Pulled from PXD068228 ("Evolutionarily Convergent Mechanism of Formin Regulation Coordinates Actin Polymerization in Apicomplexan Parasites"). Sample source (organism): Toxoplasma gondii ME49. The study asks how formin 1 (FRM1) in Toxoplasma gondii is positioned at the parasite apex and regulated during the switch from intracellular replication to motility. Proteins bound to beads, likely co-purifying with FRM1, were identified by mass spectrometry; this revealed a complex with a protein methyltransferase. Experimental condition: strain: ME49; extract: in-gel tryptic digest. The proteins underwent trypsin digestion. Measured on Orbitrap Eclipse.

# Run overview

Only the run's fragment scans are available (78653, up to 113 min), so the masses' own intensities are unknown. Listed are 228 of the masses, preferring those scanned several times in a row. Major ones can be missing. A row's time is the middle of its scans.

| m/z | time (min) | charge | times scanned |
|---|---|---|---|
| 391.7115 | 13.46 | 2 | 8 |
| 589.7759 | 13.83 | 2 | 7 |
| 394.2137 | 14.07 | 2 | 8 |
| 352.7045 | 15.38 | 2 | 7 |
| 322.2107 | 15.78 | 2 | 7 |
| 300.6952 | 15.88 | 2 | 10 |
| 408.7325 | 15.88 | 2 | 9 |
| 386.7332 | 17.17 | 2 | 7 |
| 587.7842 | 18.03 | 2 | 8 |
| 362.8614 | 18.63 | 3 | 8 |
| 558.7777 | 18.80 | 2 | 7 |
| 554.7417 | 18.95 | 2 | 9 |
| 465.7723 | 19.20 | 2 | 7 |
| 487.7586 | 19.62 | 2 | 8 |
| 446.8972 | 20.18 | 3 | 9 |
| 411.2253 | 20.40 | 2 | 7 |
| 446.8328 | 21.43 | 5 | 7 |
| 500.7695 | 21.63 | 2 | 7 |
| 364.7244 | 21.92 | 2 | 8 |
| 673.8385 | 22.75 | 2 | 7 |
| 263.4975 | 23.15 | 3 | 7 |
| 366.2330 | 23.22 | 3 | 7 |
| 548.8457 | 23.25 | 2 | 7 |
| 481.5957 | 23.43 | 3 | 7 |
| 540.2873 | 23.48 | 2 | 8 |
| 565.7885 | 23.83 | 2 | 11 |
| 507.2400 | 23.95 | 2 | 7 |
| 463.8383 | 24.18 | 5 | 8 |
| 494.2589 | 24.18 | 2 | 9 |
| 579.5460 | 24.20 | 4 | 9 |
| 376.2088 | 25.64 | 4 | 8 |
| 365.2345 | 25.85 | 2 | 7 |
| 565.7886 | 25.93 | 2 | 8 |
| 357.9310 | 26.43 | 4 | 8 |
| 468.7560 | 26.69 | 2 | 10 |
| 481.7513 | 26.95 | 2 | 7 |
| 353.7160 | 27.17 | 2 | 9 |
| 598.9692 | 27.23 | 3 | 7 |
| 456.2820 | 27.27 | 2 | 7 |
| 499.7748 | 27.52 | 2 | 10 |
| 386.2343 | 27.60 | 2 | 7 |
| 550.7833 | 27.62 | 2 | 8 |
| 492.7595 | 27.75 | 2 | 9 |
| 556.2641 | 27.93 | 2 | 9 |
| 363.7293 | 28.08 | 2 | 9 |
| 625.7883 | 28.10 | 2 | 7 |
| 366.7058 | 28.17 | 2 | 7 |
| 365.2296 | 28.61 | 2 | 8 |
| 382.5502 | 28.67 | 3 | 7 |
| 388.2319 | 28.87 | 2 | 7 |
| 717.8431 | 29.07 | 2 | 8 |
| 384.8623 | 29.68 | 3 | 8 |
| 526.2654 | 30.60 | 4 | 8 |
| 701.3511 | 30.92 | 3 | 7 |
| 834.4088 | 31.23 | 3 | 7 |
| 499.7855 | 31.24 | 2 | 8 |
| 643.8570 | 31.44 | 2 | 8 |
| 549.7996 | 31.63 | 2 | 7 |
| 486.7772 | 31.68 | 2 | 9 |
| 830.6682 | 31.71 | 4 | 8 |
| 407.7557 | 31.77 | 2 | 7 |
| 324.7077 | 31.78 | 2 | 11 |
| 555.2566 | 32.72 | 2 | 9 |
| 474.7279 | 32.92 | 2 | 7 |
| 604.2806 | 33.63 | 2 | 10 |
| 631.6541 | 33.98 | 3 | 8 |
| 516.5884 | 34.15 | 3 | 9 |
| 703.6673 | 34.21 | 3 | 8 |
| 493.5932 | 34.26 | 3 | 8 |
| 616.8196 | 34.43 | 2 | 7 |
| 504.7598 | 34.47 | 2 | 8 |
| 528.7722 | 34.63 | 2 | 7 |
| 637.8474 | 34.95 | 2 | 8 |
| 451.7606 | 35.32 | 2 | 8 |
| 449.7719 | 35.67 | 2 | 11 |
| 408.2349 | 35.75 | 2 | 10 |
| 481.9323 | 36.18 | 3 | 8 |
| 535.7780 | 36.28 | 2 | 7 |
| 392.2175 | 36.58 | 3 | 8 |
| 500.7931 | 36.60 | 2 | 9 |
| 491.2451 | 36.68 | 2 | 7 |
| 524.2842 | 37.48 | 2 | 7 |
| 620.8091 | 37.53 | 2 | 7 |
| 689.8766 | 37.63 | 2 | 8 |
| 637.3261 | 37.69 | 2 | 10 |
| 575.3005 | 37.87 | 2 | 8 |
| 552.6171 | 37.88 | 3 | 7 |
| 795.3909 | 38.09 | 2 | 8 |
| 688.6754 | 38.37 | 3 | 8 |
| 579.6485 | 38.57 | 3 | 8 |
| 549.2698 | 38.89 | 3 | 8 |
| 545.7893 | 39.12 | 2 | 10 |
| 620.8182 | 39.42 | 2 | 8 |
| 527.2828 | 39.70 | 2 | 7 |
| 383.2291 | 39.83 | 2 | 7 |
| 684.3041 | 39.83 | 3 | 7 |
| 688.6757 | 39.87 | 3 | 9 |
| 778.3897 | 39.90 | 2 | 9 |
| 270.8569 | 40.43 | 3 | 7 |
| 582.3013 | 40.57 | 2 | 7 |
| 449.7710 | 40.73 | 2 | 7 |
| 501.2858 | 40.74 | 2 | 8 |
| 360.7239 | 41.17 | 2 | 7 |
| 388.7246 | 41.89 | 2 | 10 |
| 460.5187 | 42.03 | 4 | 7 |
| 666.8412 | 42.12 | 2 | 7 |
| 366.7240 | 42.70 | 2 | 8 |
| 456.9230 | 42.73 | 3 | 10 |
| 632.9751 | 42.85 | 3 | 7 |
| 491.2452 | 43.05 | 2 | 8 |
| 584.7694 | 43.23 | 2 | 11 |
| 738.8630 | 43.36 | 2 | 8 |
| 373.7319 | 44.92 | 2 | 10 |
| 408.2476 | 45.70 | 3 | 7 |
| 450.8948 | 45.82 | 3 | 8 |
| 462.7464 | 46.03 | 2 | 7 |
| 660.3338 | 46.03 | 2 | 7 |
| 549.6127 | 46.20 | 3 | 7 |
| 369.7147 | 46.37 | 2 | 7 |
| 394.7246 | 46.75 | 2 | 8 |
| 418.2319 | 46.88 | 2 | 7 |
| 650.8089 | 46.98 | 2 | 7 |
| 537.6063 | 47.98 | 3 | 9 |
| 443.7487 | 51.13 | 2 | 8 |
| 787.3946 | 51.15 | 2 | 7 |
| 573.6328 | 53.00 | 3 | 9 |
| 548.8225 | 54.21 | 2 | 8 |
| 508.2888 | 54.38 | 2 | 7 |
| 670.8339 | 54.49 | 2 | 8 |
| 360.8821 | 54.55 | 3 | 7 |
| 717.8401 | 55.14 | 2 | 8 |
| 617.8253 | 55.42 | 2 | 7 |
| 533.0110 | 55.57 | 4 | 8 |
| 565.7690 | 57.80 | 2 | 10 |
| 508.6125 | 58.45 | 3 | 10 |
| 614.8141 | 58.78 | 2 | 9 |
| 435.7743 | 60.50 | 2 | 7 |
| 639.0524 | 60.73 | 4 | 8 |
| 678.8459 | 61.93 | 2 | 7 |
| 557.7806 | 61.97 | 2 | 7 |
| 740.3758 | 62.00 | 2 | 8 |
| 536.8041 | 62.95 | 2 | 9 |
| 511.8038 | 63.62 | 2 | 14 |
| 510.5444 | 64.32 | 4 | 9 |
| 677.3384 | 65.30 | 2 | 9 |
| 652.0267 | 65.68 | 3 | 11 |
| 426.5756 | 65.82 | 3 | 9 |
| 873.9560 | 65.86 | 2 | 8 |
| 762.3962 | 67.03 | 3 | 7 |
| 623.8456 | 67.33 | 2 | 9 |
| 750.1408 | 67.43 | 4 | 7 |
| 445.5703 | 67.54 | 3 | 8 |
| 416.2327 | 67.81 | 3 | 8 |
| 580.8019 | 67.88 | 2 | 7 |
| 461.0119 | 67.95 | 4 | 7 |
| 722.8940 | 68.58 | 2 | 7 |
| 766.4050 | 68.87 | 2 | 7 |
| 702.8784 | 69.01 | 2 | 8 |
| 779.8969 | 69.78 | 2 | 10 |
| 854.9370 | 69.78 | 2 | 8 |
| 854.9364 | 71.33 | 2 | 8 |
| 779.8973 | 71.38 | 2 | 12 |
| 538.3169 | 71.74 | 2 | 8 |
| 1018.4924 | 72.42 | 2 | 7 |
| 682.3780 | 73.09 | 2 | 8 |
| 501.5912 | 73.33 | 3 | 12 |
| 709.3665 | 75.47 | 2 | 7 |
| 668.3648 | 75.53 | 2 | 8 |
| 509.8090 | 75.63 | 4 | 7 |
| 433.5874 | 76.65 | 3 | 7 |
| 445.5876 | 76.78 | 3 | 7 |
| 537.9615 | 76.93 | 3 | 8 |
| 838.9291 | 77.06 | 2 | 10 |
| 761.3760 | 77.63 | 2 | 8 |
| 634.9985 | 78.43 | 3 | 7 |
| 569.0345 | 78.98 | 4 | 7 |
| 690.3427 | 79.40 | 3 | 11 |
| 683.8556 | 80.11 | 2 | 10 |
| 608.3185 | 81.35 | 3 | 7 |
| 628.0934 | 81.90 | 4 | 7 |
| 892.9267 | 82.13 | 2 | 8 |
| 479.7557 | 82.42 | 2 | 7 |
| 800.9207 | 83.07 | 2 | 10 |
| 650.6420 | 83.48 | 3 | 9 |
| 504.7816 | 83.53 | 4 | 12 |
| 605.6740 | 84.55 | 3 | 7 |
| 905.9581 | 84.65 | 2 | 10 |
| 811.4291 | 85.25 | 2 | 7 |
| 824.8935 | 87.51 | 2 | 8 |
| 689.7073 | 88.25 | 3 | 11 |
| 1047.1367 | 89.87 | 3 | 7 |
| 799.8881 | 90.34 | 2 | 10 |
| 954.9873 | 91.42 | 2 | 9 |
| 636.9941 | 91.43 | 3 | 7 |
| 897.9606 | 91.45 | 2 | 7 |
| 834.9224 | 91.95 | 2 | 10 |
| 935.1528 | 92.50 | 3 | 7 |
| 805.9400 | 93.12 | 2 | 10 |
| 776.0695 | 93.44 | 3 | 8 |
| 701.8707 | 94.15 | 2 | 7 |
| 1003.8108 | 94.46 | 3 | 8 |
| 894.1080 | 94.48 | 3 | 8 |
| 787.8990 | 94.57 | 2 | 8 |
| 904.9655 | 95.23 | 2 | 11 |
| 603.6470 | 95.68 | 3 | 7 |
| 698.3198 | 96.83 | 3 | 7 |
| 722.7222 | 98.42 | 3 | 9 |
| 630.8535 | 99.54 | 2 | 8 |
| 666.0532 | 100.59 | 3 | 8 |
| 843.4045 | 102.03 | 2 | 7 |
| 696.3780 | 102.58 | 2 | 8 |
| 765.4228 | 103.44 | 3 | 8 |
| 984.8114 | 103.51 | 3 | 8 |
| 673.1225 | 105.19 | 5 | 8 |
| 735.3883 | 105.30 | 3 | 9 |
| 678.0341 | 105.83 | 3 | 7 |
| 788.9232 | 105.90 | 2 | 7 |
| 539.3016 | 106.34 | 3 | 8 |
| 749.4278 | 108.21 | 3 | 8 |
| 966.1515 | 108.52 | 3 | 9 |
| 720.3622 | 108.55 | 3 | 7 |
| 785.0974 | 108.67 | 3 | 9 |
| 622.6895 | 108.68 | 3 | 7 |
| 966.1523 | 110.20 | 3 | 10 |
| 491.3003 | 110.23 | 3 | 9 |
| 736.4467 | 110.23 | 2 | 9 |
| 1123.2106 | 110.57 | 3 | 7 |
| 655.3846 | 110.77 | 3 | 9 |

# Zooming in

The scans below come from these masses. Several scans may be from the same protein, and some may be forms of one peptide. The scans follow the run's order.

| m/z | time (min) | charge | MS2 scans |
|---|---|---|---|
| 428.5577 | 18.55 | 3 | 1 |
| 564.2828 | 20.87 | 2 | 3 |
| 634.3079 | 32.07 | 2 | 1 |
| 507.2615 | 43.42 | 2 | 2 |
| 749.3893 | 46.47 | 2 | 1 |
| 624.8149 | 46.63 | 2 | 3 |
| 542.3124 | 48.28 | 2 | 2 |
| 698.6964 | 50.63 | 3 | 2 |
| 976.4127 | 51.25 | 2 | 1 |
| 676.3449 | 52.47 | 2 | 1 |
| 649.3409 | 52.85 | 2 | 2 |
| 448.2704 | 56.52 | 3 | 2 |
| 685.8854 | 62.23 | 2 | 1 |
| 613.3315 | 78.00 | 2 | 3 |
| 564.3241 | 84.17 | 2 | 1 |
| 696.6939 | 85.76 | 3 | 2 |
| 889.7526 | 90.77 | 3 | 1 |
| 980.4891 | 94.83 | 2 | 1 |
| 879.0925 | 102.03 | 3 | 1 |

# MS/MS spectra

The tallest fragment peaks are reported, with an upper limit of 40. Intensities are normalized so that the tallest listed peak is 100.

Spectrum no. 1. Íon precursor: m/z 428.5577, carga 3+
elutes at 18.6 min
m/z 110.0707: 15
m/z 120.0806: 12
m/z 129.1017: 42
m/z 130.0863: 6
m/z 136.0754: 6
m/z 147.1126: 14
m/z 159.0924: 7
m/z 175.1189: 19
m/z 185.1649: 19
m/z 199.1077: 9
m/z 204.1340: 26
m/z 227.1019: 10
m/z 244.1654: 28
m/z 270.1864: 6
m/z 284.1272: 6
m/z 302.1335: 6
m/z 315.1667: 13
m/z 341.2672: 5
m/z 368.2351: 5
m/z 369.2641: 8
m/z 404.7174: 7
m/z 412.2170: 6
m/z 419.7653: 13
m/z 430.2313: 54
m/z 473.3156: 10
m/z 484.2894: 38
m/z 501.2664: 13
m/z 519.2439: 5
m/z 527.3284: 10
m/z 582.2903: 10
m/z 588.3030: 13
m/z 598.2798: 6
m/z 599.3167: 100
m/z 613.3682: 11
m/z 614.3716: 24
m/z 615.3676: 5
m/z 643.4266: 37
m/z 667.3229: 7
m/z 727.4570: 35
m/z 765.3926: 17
Rank 1: RLVDDPSAPEGK (99%)
Fragment matches: 129.1017 [y1-H2O] | 130.0863 [y1-NH3] | 147.1126 [y1] | 199.1077 [int. PE-CO] | 204.1340 [y2] | 227.1019 [int. PE] | 284.1272 [int. PEG] | 315.1667 [y3-H2O] | 341.2672 [a3] | 369.2641 [b3] | 412.2170 [y4-H2O] | 430.2313 [y4] | 484.2894 [b4] | 501.2664 [y5] | 582.2903 [b5-NH3] | 588.3030 [y6] | 599.3167 [b5] | 765.3926 [b7-H2O]

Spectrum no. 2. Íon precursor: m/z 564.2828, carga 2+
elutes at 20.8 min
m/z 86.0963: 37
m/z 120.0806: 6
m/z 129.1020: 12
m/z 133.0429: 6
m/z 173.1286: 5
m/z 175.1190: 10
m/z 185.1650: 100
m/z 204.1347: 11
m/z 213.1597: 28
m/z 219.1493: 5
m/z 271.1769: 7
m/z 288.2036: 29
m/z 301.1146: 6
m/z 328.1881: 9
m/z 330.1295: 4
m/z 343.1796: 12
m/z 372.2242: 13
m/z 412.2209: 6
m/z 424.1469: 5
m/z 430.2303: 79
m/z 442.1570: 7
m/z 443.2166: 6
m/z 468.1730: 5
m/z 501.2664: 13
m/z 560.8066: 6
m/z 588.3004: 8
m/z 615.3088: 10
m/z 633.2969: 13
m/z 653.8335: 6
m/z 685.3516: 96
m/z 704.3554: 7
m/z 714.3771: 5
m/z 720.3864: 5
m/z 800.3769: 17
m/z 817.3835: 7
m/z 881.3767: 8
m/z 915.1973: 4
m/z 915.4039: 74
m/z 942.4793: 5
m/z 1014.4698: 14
Compared with scan 1, this peptide measures about 156.10 Da lighter. Recurring here: that scan's y2, y4, y5 and y6. Moved by the same mass: scan 1's b3 to 213.1597 (b2 here), b4 to 328.1881 (b3 here), b5 to 443.2166 (b4 here).
Rank 1: LVDDPSAPEGK (99%)
Fragment matches: 86.0963 [immonium L/I] | 129.1020 [y1-H2O] | 185.1650 [a2] | 204.1347 [y2] | 213.1597 [b2] | 328.1881 [b3] | 330.1295 [int. VDD] | 343.1796 [y7++] | 412.2209 [y4-H2O] | 430.2303 [y4] | 443.2166 [b4] | 501.2664 [y5] | 588.3004 [y6] | 685.3516 [y7] | 800.3769 [y8] | 915.4039 [y9] | 1014.4698 [y10]

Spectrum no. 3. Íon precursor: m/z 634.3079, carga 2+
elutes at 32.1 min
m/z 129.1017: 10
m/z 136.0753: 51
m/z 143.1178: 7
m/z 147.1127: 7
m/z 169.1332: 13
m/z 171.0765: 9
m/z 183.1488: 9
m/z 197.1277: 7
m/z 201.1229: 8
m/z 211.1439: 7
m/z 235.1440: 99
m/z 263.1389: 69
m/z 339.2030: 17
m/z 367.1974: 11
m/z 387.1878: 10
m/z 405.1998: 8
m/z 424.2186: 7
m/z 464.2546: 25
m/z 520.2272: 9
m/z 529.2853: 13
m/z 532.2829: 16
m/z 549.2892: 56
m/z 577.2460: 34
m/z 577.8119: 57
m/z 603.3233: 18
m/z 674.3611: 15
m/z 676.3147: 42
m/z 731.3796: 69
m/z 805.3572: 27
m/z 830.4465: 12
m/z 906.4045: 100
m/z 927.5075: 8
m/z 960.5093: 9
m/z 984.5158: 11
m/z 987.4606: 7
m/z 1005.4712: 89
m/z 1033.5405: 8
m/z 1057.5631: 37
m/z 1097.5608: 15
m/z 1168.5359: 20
Rank 1: VYVTEVGDEEK (99%)
Fragment matches: 129.1017 [y1-H2O] | 136.0753 [immonium Y] | 147.1127 [y1] | 201.1229 [int. VT] | 235.1440 [a2] | 263.1389 [b2] | 387.1878 [y3-H2O] | 405.1998 [y3] | 520.2272 [y4] | 577.2460 [y5] | 676.3147 [y6] | 805.3572 [y7] | 906.4045 [y8] | 987.4606 [y9-H2O] | 1005.4712 [y9] | 1168.5359 [y10]

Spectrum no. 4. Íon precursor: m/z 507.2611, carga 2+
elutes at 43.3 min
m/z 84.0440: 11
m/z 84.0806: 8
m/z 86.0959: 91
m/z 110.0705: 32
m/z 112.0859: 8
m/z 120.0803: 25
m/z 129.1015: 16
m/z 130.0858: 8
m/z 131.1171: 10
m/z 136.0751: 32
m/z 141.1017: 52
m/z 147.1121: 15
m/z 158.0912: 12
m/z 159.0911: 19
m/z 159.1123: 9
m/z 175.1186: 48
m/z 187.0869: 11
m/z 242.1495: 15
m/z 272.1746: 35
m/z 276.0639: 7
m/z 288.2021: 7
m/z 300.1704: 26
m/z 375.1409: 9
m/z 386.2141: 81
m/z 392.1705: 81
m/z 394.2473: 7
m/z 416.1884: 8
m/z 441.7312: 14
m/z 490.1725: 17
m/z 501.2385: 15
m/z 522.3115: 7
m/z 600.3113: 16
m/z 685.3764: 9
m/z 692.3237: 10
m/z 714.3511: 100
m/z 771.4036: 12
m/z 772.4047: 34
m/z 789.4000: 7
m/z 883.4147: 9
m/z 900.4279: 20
Rank 1: LWNVDPNR (99%)
Fragment matches: 86.0959 [immonium L/I] | 112.0859 [immonium R-NH3] | 158.0912 [y1-NH3] | 159.0911 [immonium W] | 175.1186 [y1] | 272.1746 [a2] | 300.1704 [b2] | 386.2141 [y3] | 501.2385 [y4] | 600.3113 [y5] | 714.3511 [y6] | 900.4279 [y7]

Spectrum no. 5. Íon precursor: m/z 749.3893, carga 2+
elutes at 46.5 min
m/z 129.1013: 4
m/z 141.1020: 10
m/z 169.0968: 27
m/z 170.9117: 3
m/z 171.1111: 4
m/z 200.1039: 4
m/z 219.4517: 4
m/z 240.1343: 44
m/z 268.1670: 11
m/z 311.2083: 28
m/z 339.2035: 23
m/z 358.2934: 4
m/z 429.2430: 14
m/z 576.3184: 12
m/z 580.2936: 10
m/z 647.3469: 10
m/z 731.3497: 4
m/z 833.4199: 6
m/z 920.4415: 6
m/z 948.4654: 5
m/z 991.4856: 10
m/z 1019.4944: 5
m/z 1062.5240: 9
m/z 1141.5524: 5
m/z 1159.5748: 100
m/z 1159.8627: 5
Rank 1: APAVPAASGEAFGPQK (99%)
Fragment matches: 129.1013 [y1-H2O] | 141.1020 [a2] | 169.0968 [b2] | 171.1111 [int. AV] | 240.1343 [b3] | 268.1670 [int. PAV] | 311.2083 [a4] | 339.2035 [b4] | 429.2430 [y4] | 576.3184 [y5] | 580.2936 [y12++] | 647.3469 [y6] | 833.4199 [y8] | 920.4415 [y9] | 991.4856 [y10] | 1062.5240 [y11] | 1141.5524 [y12-H2O] | 1159.5748 [y12]

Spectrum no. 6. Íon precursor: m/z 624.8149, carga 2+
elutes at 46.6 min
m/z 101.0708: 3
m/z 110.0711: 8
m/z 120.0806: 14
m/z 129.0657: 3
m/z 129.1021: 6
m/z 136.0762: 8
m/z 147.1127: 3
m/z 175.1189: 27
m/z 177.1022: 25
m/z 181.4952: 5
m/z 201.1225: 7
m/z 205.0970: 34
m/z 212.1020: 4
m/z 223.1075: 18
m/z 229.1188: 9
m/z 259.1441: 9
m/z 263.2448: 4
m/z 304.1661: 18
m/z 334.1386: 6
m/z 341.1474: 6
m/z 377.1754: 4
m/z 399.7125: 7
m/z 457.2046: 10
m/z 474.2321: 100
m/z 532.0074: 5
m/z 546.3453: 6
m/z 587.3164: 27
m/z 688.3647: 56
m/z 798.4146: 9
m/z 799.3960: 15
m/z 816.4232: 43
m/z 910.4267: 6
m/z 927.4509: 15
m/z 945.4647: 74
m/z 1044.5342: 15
Rank 1: GFVEQTLPSDR (99%)
Fragment matches: 101.0708 [immonium Q] | 120.0806 [immonium F] | 175.1189 [y1] | 177.1022 [a2] | 201.1225 [int. VE-CO] | 205.0970 [b2] | 229.1188 [int. VE] | 304.1661 [b3] | 377.1754 [y3] | 399.7125 [y7-H2O++] | 457.2046 [y4-NH3] | 474.2321 [y4] | 587.3164 [y5] | 688.3647 [y6] | 798.4146 [y7-H2O] | 799.3960 [y7-NH3] | 816.4232 [y7] | 927.4509 [y8-H2O] | 945.4647 [y8] | 1044.5342 [y9]

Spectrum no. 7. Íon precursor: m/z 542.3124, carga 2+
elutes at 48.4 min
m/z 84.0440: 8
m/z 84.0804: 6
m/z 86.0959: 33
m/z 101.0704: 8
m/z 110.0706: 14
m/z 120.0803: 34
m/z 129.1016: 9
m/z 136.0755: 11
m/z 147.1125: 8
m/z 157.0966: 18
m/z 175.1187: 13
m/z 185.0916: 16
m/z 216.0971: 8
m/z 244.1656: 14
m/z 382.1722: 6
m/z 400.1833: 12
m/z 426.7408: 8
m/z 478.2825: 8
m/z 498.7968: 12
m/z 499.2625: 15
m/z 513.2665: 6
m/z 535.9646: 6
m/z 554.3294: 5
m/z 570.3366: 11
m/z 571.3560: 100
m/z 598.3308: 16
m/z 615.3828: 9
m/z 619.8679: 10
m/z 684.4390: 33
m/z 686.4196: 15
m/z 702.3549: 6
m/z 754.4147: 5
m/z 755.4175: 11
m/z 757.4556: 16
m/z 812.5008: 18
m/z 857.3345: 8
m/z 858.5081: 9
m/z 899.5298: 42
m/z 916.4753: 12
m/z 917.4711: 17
Rank 1: SPSQLPISVR (99%)
Fragment matches: 84.0440 [immonium Q-NH3] | 86.0959 [immonium L/I] | 101.0704 [immonium Q] | 157.0966 [a2] | 175.1187 [y1] | 185.0916 [b2] | 216.0971 [int. SQ] | 382.1722 [b4-H2O] | 400.1833 [b4] | 498.7968 [y9++] | 513.2665 [b5] | 554.3294 [y5-NH3] | 571.3560 [y5] | 684.4390 [y6] | 812.5008 [y7] | 899.5298 [y8]

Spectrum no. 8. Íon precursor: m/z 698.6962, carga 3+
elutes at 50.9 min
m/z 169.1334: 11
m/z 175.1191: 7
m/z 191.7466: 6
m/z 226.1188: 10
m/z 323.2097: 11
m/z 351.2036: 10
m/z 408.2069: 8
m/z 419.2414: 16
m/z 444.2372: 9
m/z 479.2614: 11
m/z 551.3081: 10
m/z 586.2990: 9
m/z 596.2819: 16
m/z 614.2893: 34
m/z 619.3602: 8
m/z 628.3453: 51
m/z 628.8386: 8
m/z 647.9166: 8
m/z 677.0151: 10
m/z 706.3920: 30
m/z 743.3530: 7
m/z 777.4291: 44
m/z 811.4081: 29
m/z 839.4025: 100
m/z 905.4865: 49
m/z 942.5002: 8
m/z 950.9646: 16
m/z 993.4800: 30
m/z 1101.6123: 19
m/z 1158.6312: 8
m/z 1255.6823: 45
Rank 1: RPDSASPQPGPVQASTVPFR (99%)
Fragment matches: 175.1191 [y1] | 226.1188 [int. PQ] | 351.2036 [int. PGPV] | 419.2414 [y3] | 444.2372 [y8-H2O++] | 479.2614 [int. PGPVQ] | 551.3081 [y10++] | 586.2990 [b12-H2O++] | 596.2819 [b6-H2O] | 614.2893 [b6] | 619.3602 [y5] | 628.3453 [y12++] | 706.3920 [y6] | 777.4291 [y7] | 811.4081 [a8] | 839.4025 [b8] | 905.4865 [y8] | 993.4800 [b10] | 1101.6123 [y10] | 1158.6312 [y11] | 1255.6823 [y12]

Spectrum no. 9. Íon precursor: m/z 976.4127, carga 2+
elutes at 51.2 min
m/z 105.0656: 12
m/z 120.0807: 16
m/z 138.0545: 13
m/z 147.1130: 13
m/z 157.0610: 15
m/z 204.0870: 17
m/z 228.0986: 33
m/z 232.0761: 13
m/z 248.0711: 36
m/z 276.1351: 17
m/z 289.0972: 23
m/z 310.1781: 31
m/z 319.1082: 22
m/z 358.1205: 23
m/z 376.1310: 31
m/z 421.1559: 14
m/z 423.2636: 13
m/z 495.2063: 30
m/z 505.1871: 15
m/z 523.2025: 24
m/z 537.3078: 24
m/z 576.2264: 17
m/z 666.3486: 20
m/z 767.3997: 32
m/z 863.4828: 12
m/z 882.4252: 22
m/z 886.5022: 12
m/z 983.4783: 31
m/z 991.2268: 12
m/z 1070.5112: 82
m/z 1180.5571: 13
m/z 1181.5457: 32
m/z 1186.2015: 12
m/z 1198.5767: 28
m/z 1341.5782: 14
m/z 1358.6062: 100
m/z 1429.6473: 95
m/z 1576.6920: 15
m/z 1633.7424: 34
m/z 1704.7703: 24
Rank 1: SC[+57.0215]AGFAC[+57.0215]QSTDTENLYK (99%)
Fragment matches: 120.0807 [immonium F] | 147.1130 [y1] | 232.0761 [int. C[+57.0215]A] | 248.0711 [b2] | 276.1351 [int. AGF] | 289.0972 [int. C[+57.0215]Q] | 310.1781 [y2] | 319.1082 [b3] | 358.1205 [b4-H2O] | 376.1310 [b4] | 423.2636 [y3] | 495.2063 [a5] | 505.1871 [b5-H2O] | 523.2025 [b5] | 537.3078 [y4] | 576.2264 [b6-H2O] | 666.3486 [y5] | 767.3997 [y6] | 882.4252 [y7] | 983.4783 [y8] | 1070.5112 [y9] | 1180.5571 [y10-H2O] | 1181.5457 [y10-NH3] | 1198.5767 [y10] | 1341.5782 [y11-NH3] | 1358.6062 [y11] | 1429.6473 [y12] | 1576.6920 [y13] | 1633.7424 [y14] | 1704.7703 [y15]

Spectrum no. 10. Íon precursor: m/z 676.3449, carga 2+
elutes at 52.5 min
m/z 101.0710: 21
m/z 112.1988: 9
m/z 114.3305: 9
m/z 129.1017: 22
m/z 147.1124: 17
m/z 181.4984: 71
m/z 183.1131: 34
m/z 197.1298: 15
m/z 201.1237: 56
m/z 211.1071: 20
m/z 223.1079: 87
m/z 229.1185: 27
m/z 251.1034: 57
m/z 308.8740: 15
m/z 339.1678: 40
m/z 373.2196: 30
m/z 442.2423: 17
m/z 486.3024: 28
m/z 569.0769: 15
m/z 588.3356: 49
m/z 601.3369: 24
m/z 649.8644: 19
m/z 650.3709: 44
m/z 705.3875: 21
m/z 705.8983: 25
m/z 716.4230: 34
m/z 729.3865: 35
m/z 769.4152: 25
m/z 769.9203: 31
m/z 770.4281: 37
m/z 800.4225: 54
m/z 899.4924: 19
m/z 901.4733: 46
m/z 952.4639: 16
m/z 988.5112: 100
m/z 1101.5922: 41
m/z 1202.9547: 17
Rank 1: SYLSTAQDLPTR (99%)
Fragment matches: 101.0710 [immonium Q] | 183.1131 [int. LS-H2O] | 201.1237 [int. LS] | 223.1079 [a2] | 229.1185 [int. DL] | 251.1034 [b2] | 373.2196 [y3] | 442.2423 [y8-H2O++] | 486.3024 [y4] | 601.3369 [y5] | 729.3865 [y6] | 800.4225 [y7] | 901.4733 [y8] | 988.5112 [y9] | 1101.5922 [y10]

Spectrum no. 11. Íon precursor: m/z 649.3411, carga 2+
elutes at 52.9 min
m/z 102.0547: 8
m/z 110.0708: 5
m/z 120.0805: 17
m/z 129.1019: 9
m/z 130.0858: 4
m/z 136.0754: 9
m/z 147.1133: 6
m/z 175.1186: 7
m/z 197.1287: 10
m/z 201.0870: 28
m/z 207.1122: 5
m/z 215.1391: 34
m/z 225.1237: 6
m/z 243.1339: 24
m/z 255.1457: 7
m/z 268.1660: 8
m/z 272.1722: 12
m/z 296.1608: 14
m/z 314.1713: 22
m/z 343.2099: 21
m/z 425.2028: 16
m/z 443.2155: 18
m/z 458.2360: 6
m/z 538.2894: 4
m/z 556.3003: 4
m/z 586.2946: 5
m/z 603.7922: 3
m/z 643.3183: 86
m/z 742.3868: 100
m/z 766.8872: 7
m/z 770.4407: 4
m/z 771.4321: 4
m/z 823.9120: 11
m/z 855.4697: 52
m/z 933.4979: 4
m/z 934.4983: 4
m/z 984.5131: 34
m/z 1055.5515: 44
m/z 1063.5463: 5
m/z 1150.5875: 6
Rank 1: ELAEIVGQDAPR (99%)
Fragment matches: 102.0547 [a1] | 175.1186 [y1] | 201.0870 [int. AE] | 215.1391 [a2] | 225.1237 [b2-H2O] | 243.1339 [b2] | 255.1457 [y2-NH3] | 272.1722 [y2] | 296.1608 [b3-H2O] | 314.1713 [b3] | 343.2099 [y3] | 425.2028 [b4-H2O] | 443.2155 [b4] | 458.2360 [y4] | 538.2894 [b5-H2O] | 556.3003 [b5] | 586.2946 [y5] | 643.3183 [y6] | 742.3868 [y7] | 855.4697 [y8] | 984.5131 [y9] | 1055.5515 [y10]

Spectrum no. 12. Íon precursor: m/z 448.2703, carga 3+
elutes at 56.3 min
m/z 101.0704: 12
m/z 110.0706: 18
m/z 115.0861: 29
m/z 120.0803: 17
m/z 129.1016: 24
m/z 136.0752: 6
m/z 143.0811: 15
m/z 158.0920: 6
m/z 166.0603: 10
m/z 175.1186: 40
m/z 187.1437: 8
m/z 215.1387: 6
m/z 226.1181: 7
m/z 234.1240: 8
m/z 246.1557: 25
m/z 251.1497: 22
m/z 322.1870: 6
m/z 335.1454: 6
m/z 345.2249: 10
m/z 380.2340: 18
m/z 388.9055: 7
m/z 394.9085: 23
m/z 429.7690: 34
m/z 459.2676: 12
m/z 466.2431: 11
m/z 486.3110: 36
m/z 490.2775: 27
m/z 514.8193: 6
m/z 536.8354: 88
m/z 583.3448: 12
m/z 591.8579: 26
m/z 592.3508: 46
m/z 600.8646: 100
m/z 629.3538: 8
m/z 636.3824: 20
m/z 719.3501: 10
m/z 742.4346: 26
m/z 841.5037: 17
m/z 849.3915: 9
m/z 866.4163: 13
Rank 1: AAQTLVLRPFAR (99%)
Fragment matches: 101.0704 [immonium Q] | 115.0861 [a2] | 120.0803 [immonium F] | 143.0811 [b2] | 158.0920 [y1-NH3] | 175.1186 [y1] | 187.1437 [int. TL-CO] | 215.1387 [int. TL] | 246.1557 [y2] | 380.2340 [y6++] | 429.7690 [y7++] | 486.3110 [y8++] | 490.2775 [y4] | 536.8354 [y9++] | 591.8579 [y10-H2O++] | 592.3508 [y10-NH3++] | 600.8646 [y10++] | 629.3538 [y5-NH3] | 636.3824 [y11++] | 742.4346 [y6-NH3] | 841.5037 [y7-NH3]
Likely also present: IHAGSLTDKFMENVAR (4+, m/z 447.98): 251.1497 [b2] | 322.1870 [b3] | 345.2249 [y3] | 459.2676 [y4] | 466.2431 [b5] | 719.3501 [y6] | 866.4163 [y7]

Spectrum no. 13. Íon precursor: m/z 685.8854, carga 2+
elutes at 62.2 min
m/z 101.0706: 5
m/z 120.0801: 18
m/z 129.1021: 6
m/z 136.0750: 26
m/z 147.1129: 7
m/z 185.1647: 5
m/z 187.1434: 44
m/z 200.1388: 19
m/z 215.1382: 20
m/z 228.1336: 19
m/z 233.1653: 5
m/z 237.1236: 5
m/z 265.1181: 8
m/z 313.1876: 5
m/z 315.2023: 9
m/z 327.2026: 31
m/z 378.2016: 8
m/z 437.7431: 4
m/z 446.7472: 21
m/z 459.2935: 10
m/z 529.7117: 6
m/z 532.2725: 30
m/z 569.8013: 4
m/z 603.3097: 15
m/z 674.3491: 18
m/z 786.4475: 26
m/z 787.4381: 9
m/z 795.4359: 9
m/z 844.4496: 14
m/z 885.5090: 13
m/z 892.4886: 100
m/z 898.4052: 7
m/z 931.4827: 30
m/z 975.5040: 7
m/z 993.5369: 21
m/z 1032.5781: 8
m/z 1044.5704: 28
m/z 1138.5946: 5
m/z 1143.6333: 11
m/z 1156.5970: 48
Rank 1: NLVLSGIAAPSSGGK (99%)
Fragment matches: 129.1021 [y1-H2O] | 147.1129 [y1] | 200.1388 [a2] | 228.1336 [b2] | 313.1876 [int. GIAA] | 327.2026 [b3] | 532.2725 [y6] | 603.3097 [y7] | 674.3491 [y8] | 787.4381 [y9] | 844.4496 [y10] | 931.4827 [y11] | 1044.5704 [y12] | 1143.6333 [y13]
Likely also present: QGSFHTEQC[+57.0215]LAYGTQFVGGVNPSKK (4+, m/z 685.83): 459.2935 [y4] | 786.4475 [y8] | 885.5090 [y9] | 1032.5781 [y10]

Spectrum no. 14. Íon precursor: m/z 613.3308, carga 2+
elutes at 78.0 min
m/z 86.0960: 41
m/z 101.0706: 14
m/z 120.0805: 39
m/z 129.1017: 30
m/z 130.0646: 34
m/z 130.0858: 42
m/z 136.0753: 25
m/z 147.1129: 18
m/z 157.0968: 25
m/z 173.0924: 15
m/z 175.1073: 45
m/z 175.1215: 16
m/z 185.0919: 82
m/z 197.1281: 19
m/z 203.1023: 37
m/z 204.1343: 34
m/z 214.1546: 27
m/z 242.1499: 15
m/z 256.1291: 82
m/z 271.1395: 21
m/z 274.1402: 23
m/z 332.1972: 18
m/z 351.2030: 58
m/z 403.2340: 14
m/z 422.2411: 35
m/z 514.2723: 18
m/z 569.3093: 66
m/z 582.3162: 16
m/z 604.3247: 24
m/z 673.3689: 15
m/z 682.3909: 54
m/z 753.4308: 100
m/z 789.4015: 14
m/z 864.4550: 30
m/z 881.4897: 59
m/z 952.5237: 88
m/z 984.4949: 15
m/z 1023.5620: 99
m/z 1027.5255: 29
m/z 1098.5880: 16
Rank 1: TTAAQALFAFGK (99%)
Fragment matches: 86.0960 [immonium L/I] | 101.0706 [immonium Q] | 120.0805 [immonium F] | 129.1017 [y1-H2O] | 130.0858 [y1-NH3] | 147.1129 [y1] | 173.0924 [int. TA] | 175.1073 [a2] | 185.0919 [b2-H2O] | 203.1023 [b2] | 204.1343 [y2] | 256.1291 [b3-H2O] | 271.1395 [int. AAQ] | 274.1402 [b3] | 332.1972 [int. ALF] | 351.2030 [y3] | 403.2340 [int. ALFA] | 422.2411 [y4] | 569.3093 [y5] | 604.3247 [precursor-H2O++] | 682.3909 [y6] | 753.4308 [y7] | 864.4550 [y8-NH3] | 881.4897 [y8] | 952.5237 [y9] | 1023.5620 [y10]

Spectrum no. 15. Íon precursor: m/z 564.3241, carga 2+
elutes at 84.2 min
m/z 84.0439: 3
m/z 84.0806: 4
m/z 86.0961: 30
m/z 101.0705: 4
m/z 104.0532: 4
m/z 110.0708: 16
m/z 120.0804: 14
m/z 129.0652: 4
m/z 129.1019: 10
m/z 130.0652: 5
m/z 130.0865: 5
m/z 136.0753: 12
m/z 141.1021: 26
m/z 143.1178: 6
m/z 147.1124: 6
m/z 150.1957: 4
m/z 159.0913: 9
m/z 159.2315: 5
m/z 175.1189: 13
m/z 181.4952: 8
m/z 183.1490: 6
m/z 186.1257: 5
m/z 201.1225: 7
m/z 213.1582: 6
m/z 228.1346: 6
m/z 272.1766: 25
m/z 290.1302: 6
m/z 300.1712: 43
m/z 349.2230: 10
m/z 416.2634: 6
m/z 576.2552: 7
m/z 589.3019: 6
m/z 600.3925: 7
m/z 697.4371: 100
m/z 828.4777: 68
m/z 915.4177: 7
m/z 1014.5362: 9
Rank 1: IWMPALIQR (99%)
Fragment matches: 84.0439 [immonium Q-NH3] | 86.0961 [immonium L/I] | 101.0705 [immonium Q] | 104.0532 [immonium M] | 159.0913 [immonium W] | 175.1189 [y1] | 272.1766 [a2] | 300.1712 [b2] | 349.2230 [y6++] | 416.2634 [y3] | 600.3925 [y5] | 697.4371 [y6] | 828.4777 [y7]

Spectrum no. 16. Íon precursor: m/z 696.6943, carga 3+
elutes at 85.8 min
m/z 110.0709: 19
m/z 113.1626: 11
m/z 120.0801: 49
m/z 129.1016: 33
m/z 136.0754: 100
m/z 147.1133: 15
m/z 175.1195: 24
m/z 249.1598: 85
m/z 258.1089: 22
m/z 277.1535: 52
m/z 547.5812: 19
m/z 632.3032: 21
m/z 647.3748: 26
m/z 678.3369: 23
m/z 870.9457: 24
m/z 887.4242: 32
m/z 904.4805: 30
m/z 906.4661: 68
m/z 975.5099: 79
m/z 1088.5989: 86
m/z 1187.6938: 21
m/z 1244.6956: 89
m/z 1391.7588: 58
Rank 1: IYAADYFGVLAQESGVEKK (99%)
Fragment matches: 120.0801 [immonium F] | 129.1016 [y1-H2O] | 136.0754 [immonium Y] | 147.1133 [y1] | 249.1598 [a2] | 258.1089 [int. QE] | 277.1535 [b2] | 647.3748 [y6] | 870.9457 [y16++] | 904.4805 [y8] | 906.4661 [y17++] | 975.5099 [y9] | 1088.5989 [y10] | 1244.6956 [y12] | 1391.7588 [y13]

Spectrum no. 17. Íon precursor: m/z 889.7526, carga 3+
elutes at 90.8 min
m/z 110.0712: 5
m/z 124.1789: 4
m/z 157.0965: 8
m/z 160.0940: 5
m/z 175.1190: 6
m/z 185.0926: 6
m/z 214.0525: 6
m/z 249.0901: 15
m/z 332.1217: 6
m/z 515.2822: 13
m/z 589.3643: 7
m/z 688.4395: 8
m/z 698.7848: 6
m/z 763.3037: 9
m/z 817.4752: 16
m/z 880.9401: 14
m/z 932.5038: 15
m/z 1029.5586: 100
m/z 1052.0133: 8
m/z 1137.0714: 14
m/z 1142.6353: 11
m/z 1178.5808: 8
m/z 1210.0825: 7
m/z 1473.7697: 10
Rank 1: TM[+15.9949]M[+15.9949]GLC[+57.0215]IFHADSEIPDEVVTTIR (90%)
Fragment matches: 110.0712 [immonium H] | 175.1190 [y1] | 185.0926 [b2-CH4SO] | 249.0901 [b2] | 515.2822 [y9++] | 589.3643 [y5] | 688.4395 [y6] | 698.7848 [b12++] | 763.3037 [b13++] | 817.4752 [y7] | 932.5038 [y8] | 1029.5586 [y9] | 1142.6353 [y10] | 1210.0825 [y21++]

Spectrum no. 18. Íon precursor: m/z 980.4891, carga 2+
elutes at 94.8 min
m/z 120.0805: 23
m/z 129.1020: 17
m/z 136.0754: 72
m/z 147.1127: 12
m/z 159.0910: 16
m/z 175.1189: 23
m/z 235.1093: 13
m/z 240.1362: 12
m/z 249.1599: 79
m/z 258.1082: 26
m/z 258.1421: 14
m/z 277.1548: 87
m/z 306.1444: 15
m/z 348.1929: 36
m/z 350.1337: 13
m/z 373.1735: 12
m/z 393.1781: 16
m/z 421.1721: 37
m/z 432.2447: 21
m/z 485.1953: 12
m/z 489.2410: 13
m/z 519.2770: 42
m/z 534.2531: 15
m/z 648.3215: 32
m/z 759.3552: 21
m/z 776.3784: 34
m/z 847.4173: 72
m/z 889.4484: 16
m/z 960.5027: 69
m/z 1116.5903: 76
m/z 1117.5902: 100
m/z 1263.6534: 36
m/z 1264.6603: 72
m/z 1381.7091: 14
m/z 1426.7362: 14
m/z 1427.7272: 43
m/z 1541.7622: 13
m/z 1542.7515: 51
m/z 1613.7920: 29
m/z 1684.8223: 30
Against scan 16, the neutral mass is about 128.10 Da lighter. The peaks in common include scan 16's b2 and y1. Moved by the same mass: that scan's y6 to 519.2770 (y5 here), y8 to 776.3784 (y7 here), y9 to 847.4173 (y8 here), y10 to 960.5027 (y9 here), y12 to 1116.5903 (y11 here).
Rank 1: IYAADYFGVLAQESGVEK (99%)
Fragment matches: 120.0805 [immonium F] | 129.1020 [y1-H2O] | 136.0754 [immonium Y] | 147.1127 [y1] | 235.1093 [int. YA] | 249.1599 [a2] | 258.1082 [int. QE] | 258.1421 [y2-H2O] | 277.1548 [b2] | 306.1444 [int. YAA] | 348.1929 [b3] | 350.1337 [int. ADY] | 373.1735 [int. ESGV] | 421.1721 [int. YAAD] | 432.2447 [y4] | 519.2770 [y5] | 534.2531 [b5] | 648.3215 [y6] | 759.3552 [y7-NH3] | 776.3784 [y7] | 847.4173 [y8] | 960.5027 [y9] | 1116.5903 [y11] | 1117.5902 [y11 isotope] | 1263.6534 [y12] | 1426.7362 [y13] | 1541.7622 [y14] | 1684.8223 [b16]

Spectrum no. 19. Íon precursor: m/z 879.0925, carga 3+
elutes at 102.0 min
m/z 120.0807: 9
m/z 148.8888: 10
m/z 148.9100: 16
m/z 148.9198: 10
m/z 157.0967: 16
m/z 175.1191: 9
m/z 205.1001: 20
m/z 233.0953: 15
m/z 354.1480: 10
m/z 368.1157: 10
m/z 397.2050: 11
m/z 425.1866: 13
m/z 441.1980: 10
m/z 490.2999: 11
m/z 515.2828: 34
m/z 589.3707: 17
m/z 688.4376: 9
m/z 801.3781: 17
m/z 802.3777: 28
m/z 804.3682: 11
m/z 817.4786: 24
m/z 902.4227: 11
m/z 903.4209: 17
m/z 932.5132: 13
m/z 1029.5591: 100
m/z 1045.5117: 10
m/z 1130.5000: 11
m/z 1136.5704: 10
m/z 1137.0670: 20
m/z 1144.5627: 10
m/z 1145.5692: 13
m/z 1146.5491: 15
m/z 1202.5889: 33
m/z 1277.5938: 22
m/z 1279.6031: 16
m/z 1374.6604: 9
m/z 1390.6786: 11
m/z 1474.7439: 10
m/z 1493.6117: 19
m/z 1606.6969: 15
Compared with scan 17, the neutral mass is about 31.98 Da lighter. Recurring here: that scan's y1, y5, y6, y7, y8, y9 and y9++.
Rank 1: TMMGLC[+57.0215]IFHADSEIPDEVVTTIR (90%)
Fragment matches: 120.0807 [immonium F] | 175.1191 [y1] | 205.1001 [a2] | 233.0953 [b2] | 441.1980 [int. PDEV] | 490.2999 [y4] | 515.2828 [y9++] | 589.3707 [y5] | 688.4376 [y6] | 817.4786 [y7] | 932.5132 [y8] | 1029.5591 [y9] | 1136.5704 [y20++] | 1137.0670 [y20++ isotope] | 1493.6117 [b13] | 1606.6969 [b14]

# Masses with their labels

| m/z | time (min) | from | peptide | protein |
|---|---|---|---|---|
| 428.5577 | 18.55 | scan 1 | RLVDDPSAPEGK | D-3-phosphoglycerate dehydrogenase (A0A125YMY9) |
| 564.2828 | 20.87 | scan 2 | LVDDPSAPEGK | D-3-phosphoglycerate dehydrogenase (A0A125YMY9) |
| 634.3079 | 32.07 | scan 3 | VYVTEVGDEEK | Apicomplexan specific, related protein (S8G5H2) |
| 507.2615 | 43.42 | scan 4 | LWNVDPNR | Apicomplexan specific, related protein (S8G5H2) |
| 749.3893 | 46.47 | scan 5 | APAVPAASGEAFGPQK | Apicomplexan specific, related protein (S8G5H2) |
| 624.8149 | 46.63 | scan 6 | GFVEQTLPSDR | Apicomplexan specific, related protein (S8G5H2) |
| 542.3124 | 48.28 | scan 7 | SPSQLPISVR | Apicomplexan specific, related protein (S8G5H2) |
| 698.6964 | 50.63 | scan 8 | RPDSASPQPGPVQASTVPFR | Apicomplexan specific, related protein (S8G5H2) |
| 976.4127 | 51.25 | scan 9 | SC[+57.0215]AGFAC[+57.0215]QSTDTENLYK | Apicomplexan specific, related protein (S8G5H2) |
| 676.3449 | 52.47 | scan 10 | SYLSTAQDLPTR | Apicomplexan specific, related protein (S8G5H2) |
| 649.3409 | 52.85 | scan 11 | ELAEIVGQDAPR | Apicomplexan specific, related protein (S8G5H2) |
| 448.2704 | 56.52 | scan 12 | AAQTLVLRPFAR | Apicomplexan specific, related protein (S8G5H2) |
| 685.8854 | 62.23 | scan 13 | NLVLSGIAAPSSGGK | Apicomplexan specific, related protein (S8G5H2) |
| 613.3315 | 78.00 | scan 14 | TTAAQALFAFGK | Apicomplexan specific, related protein (S8G5H2) |
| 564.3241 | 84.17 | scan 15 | IWMPALIQR | Apicomplexan specific, related protein (S8G5H2) |
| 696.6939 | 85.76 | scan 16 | IYAADYFGVLAQESGVEKK | Apicomplexan specific, related protein (S8G5H2) |
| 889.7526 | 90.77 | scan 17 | TM[+15.9949]M[+15.9949]GLC[+57.0215]IFHADSEIPDEVVTTIR | D-3-phosphoglycerate dehydrogenase (A0A125YMY9) |
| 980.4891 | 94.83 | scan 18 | IYAADYFGVLAQESGVEK | Apicomplexan specific, related protein (S8G5H2) |
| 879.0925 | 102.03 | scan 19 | TMMGLC[+57.0215]IFHADSEIPDEVVTTIR | D-3-phosphoglycerate dehydrogenase (A0A125YMY9) |

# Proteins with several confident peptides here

- Scans 1, 2, 17 and 19: 3 peptides of D-3-phosphoglycerate dehydrogenase (TGME49_239820, A0A125YMY9). These scans cover residues 548-582 of its 604 residues.
- Scans 3, 4, 5, 6, 7, 8, 9, 10, 11, 12, 13, 14, 15, 16 and 18: 15 peptides of Apicomplexan specific, related protein (TGME49_223790, S8G5H2). These scans cover residues 126-137, 148-171, 180-196, 265-283, 352-360, 410-417, 475-512, 689-699, 773-782, 804-823 and 830-845 of its 1003 residues.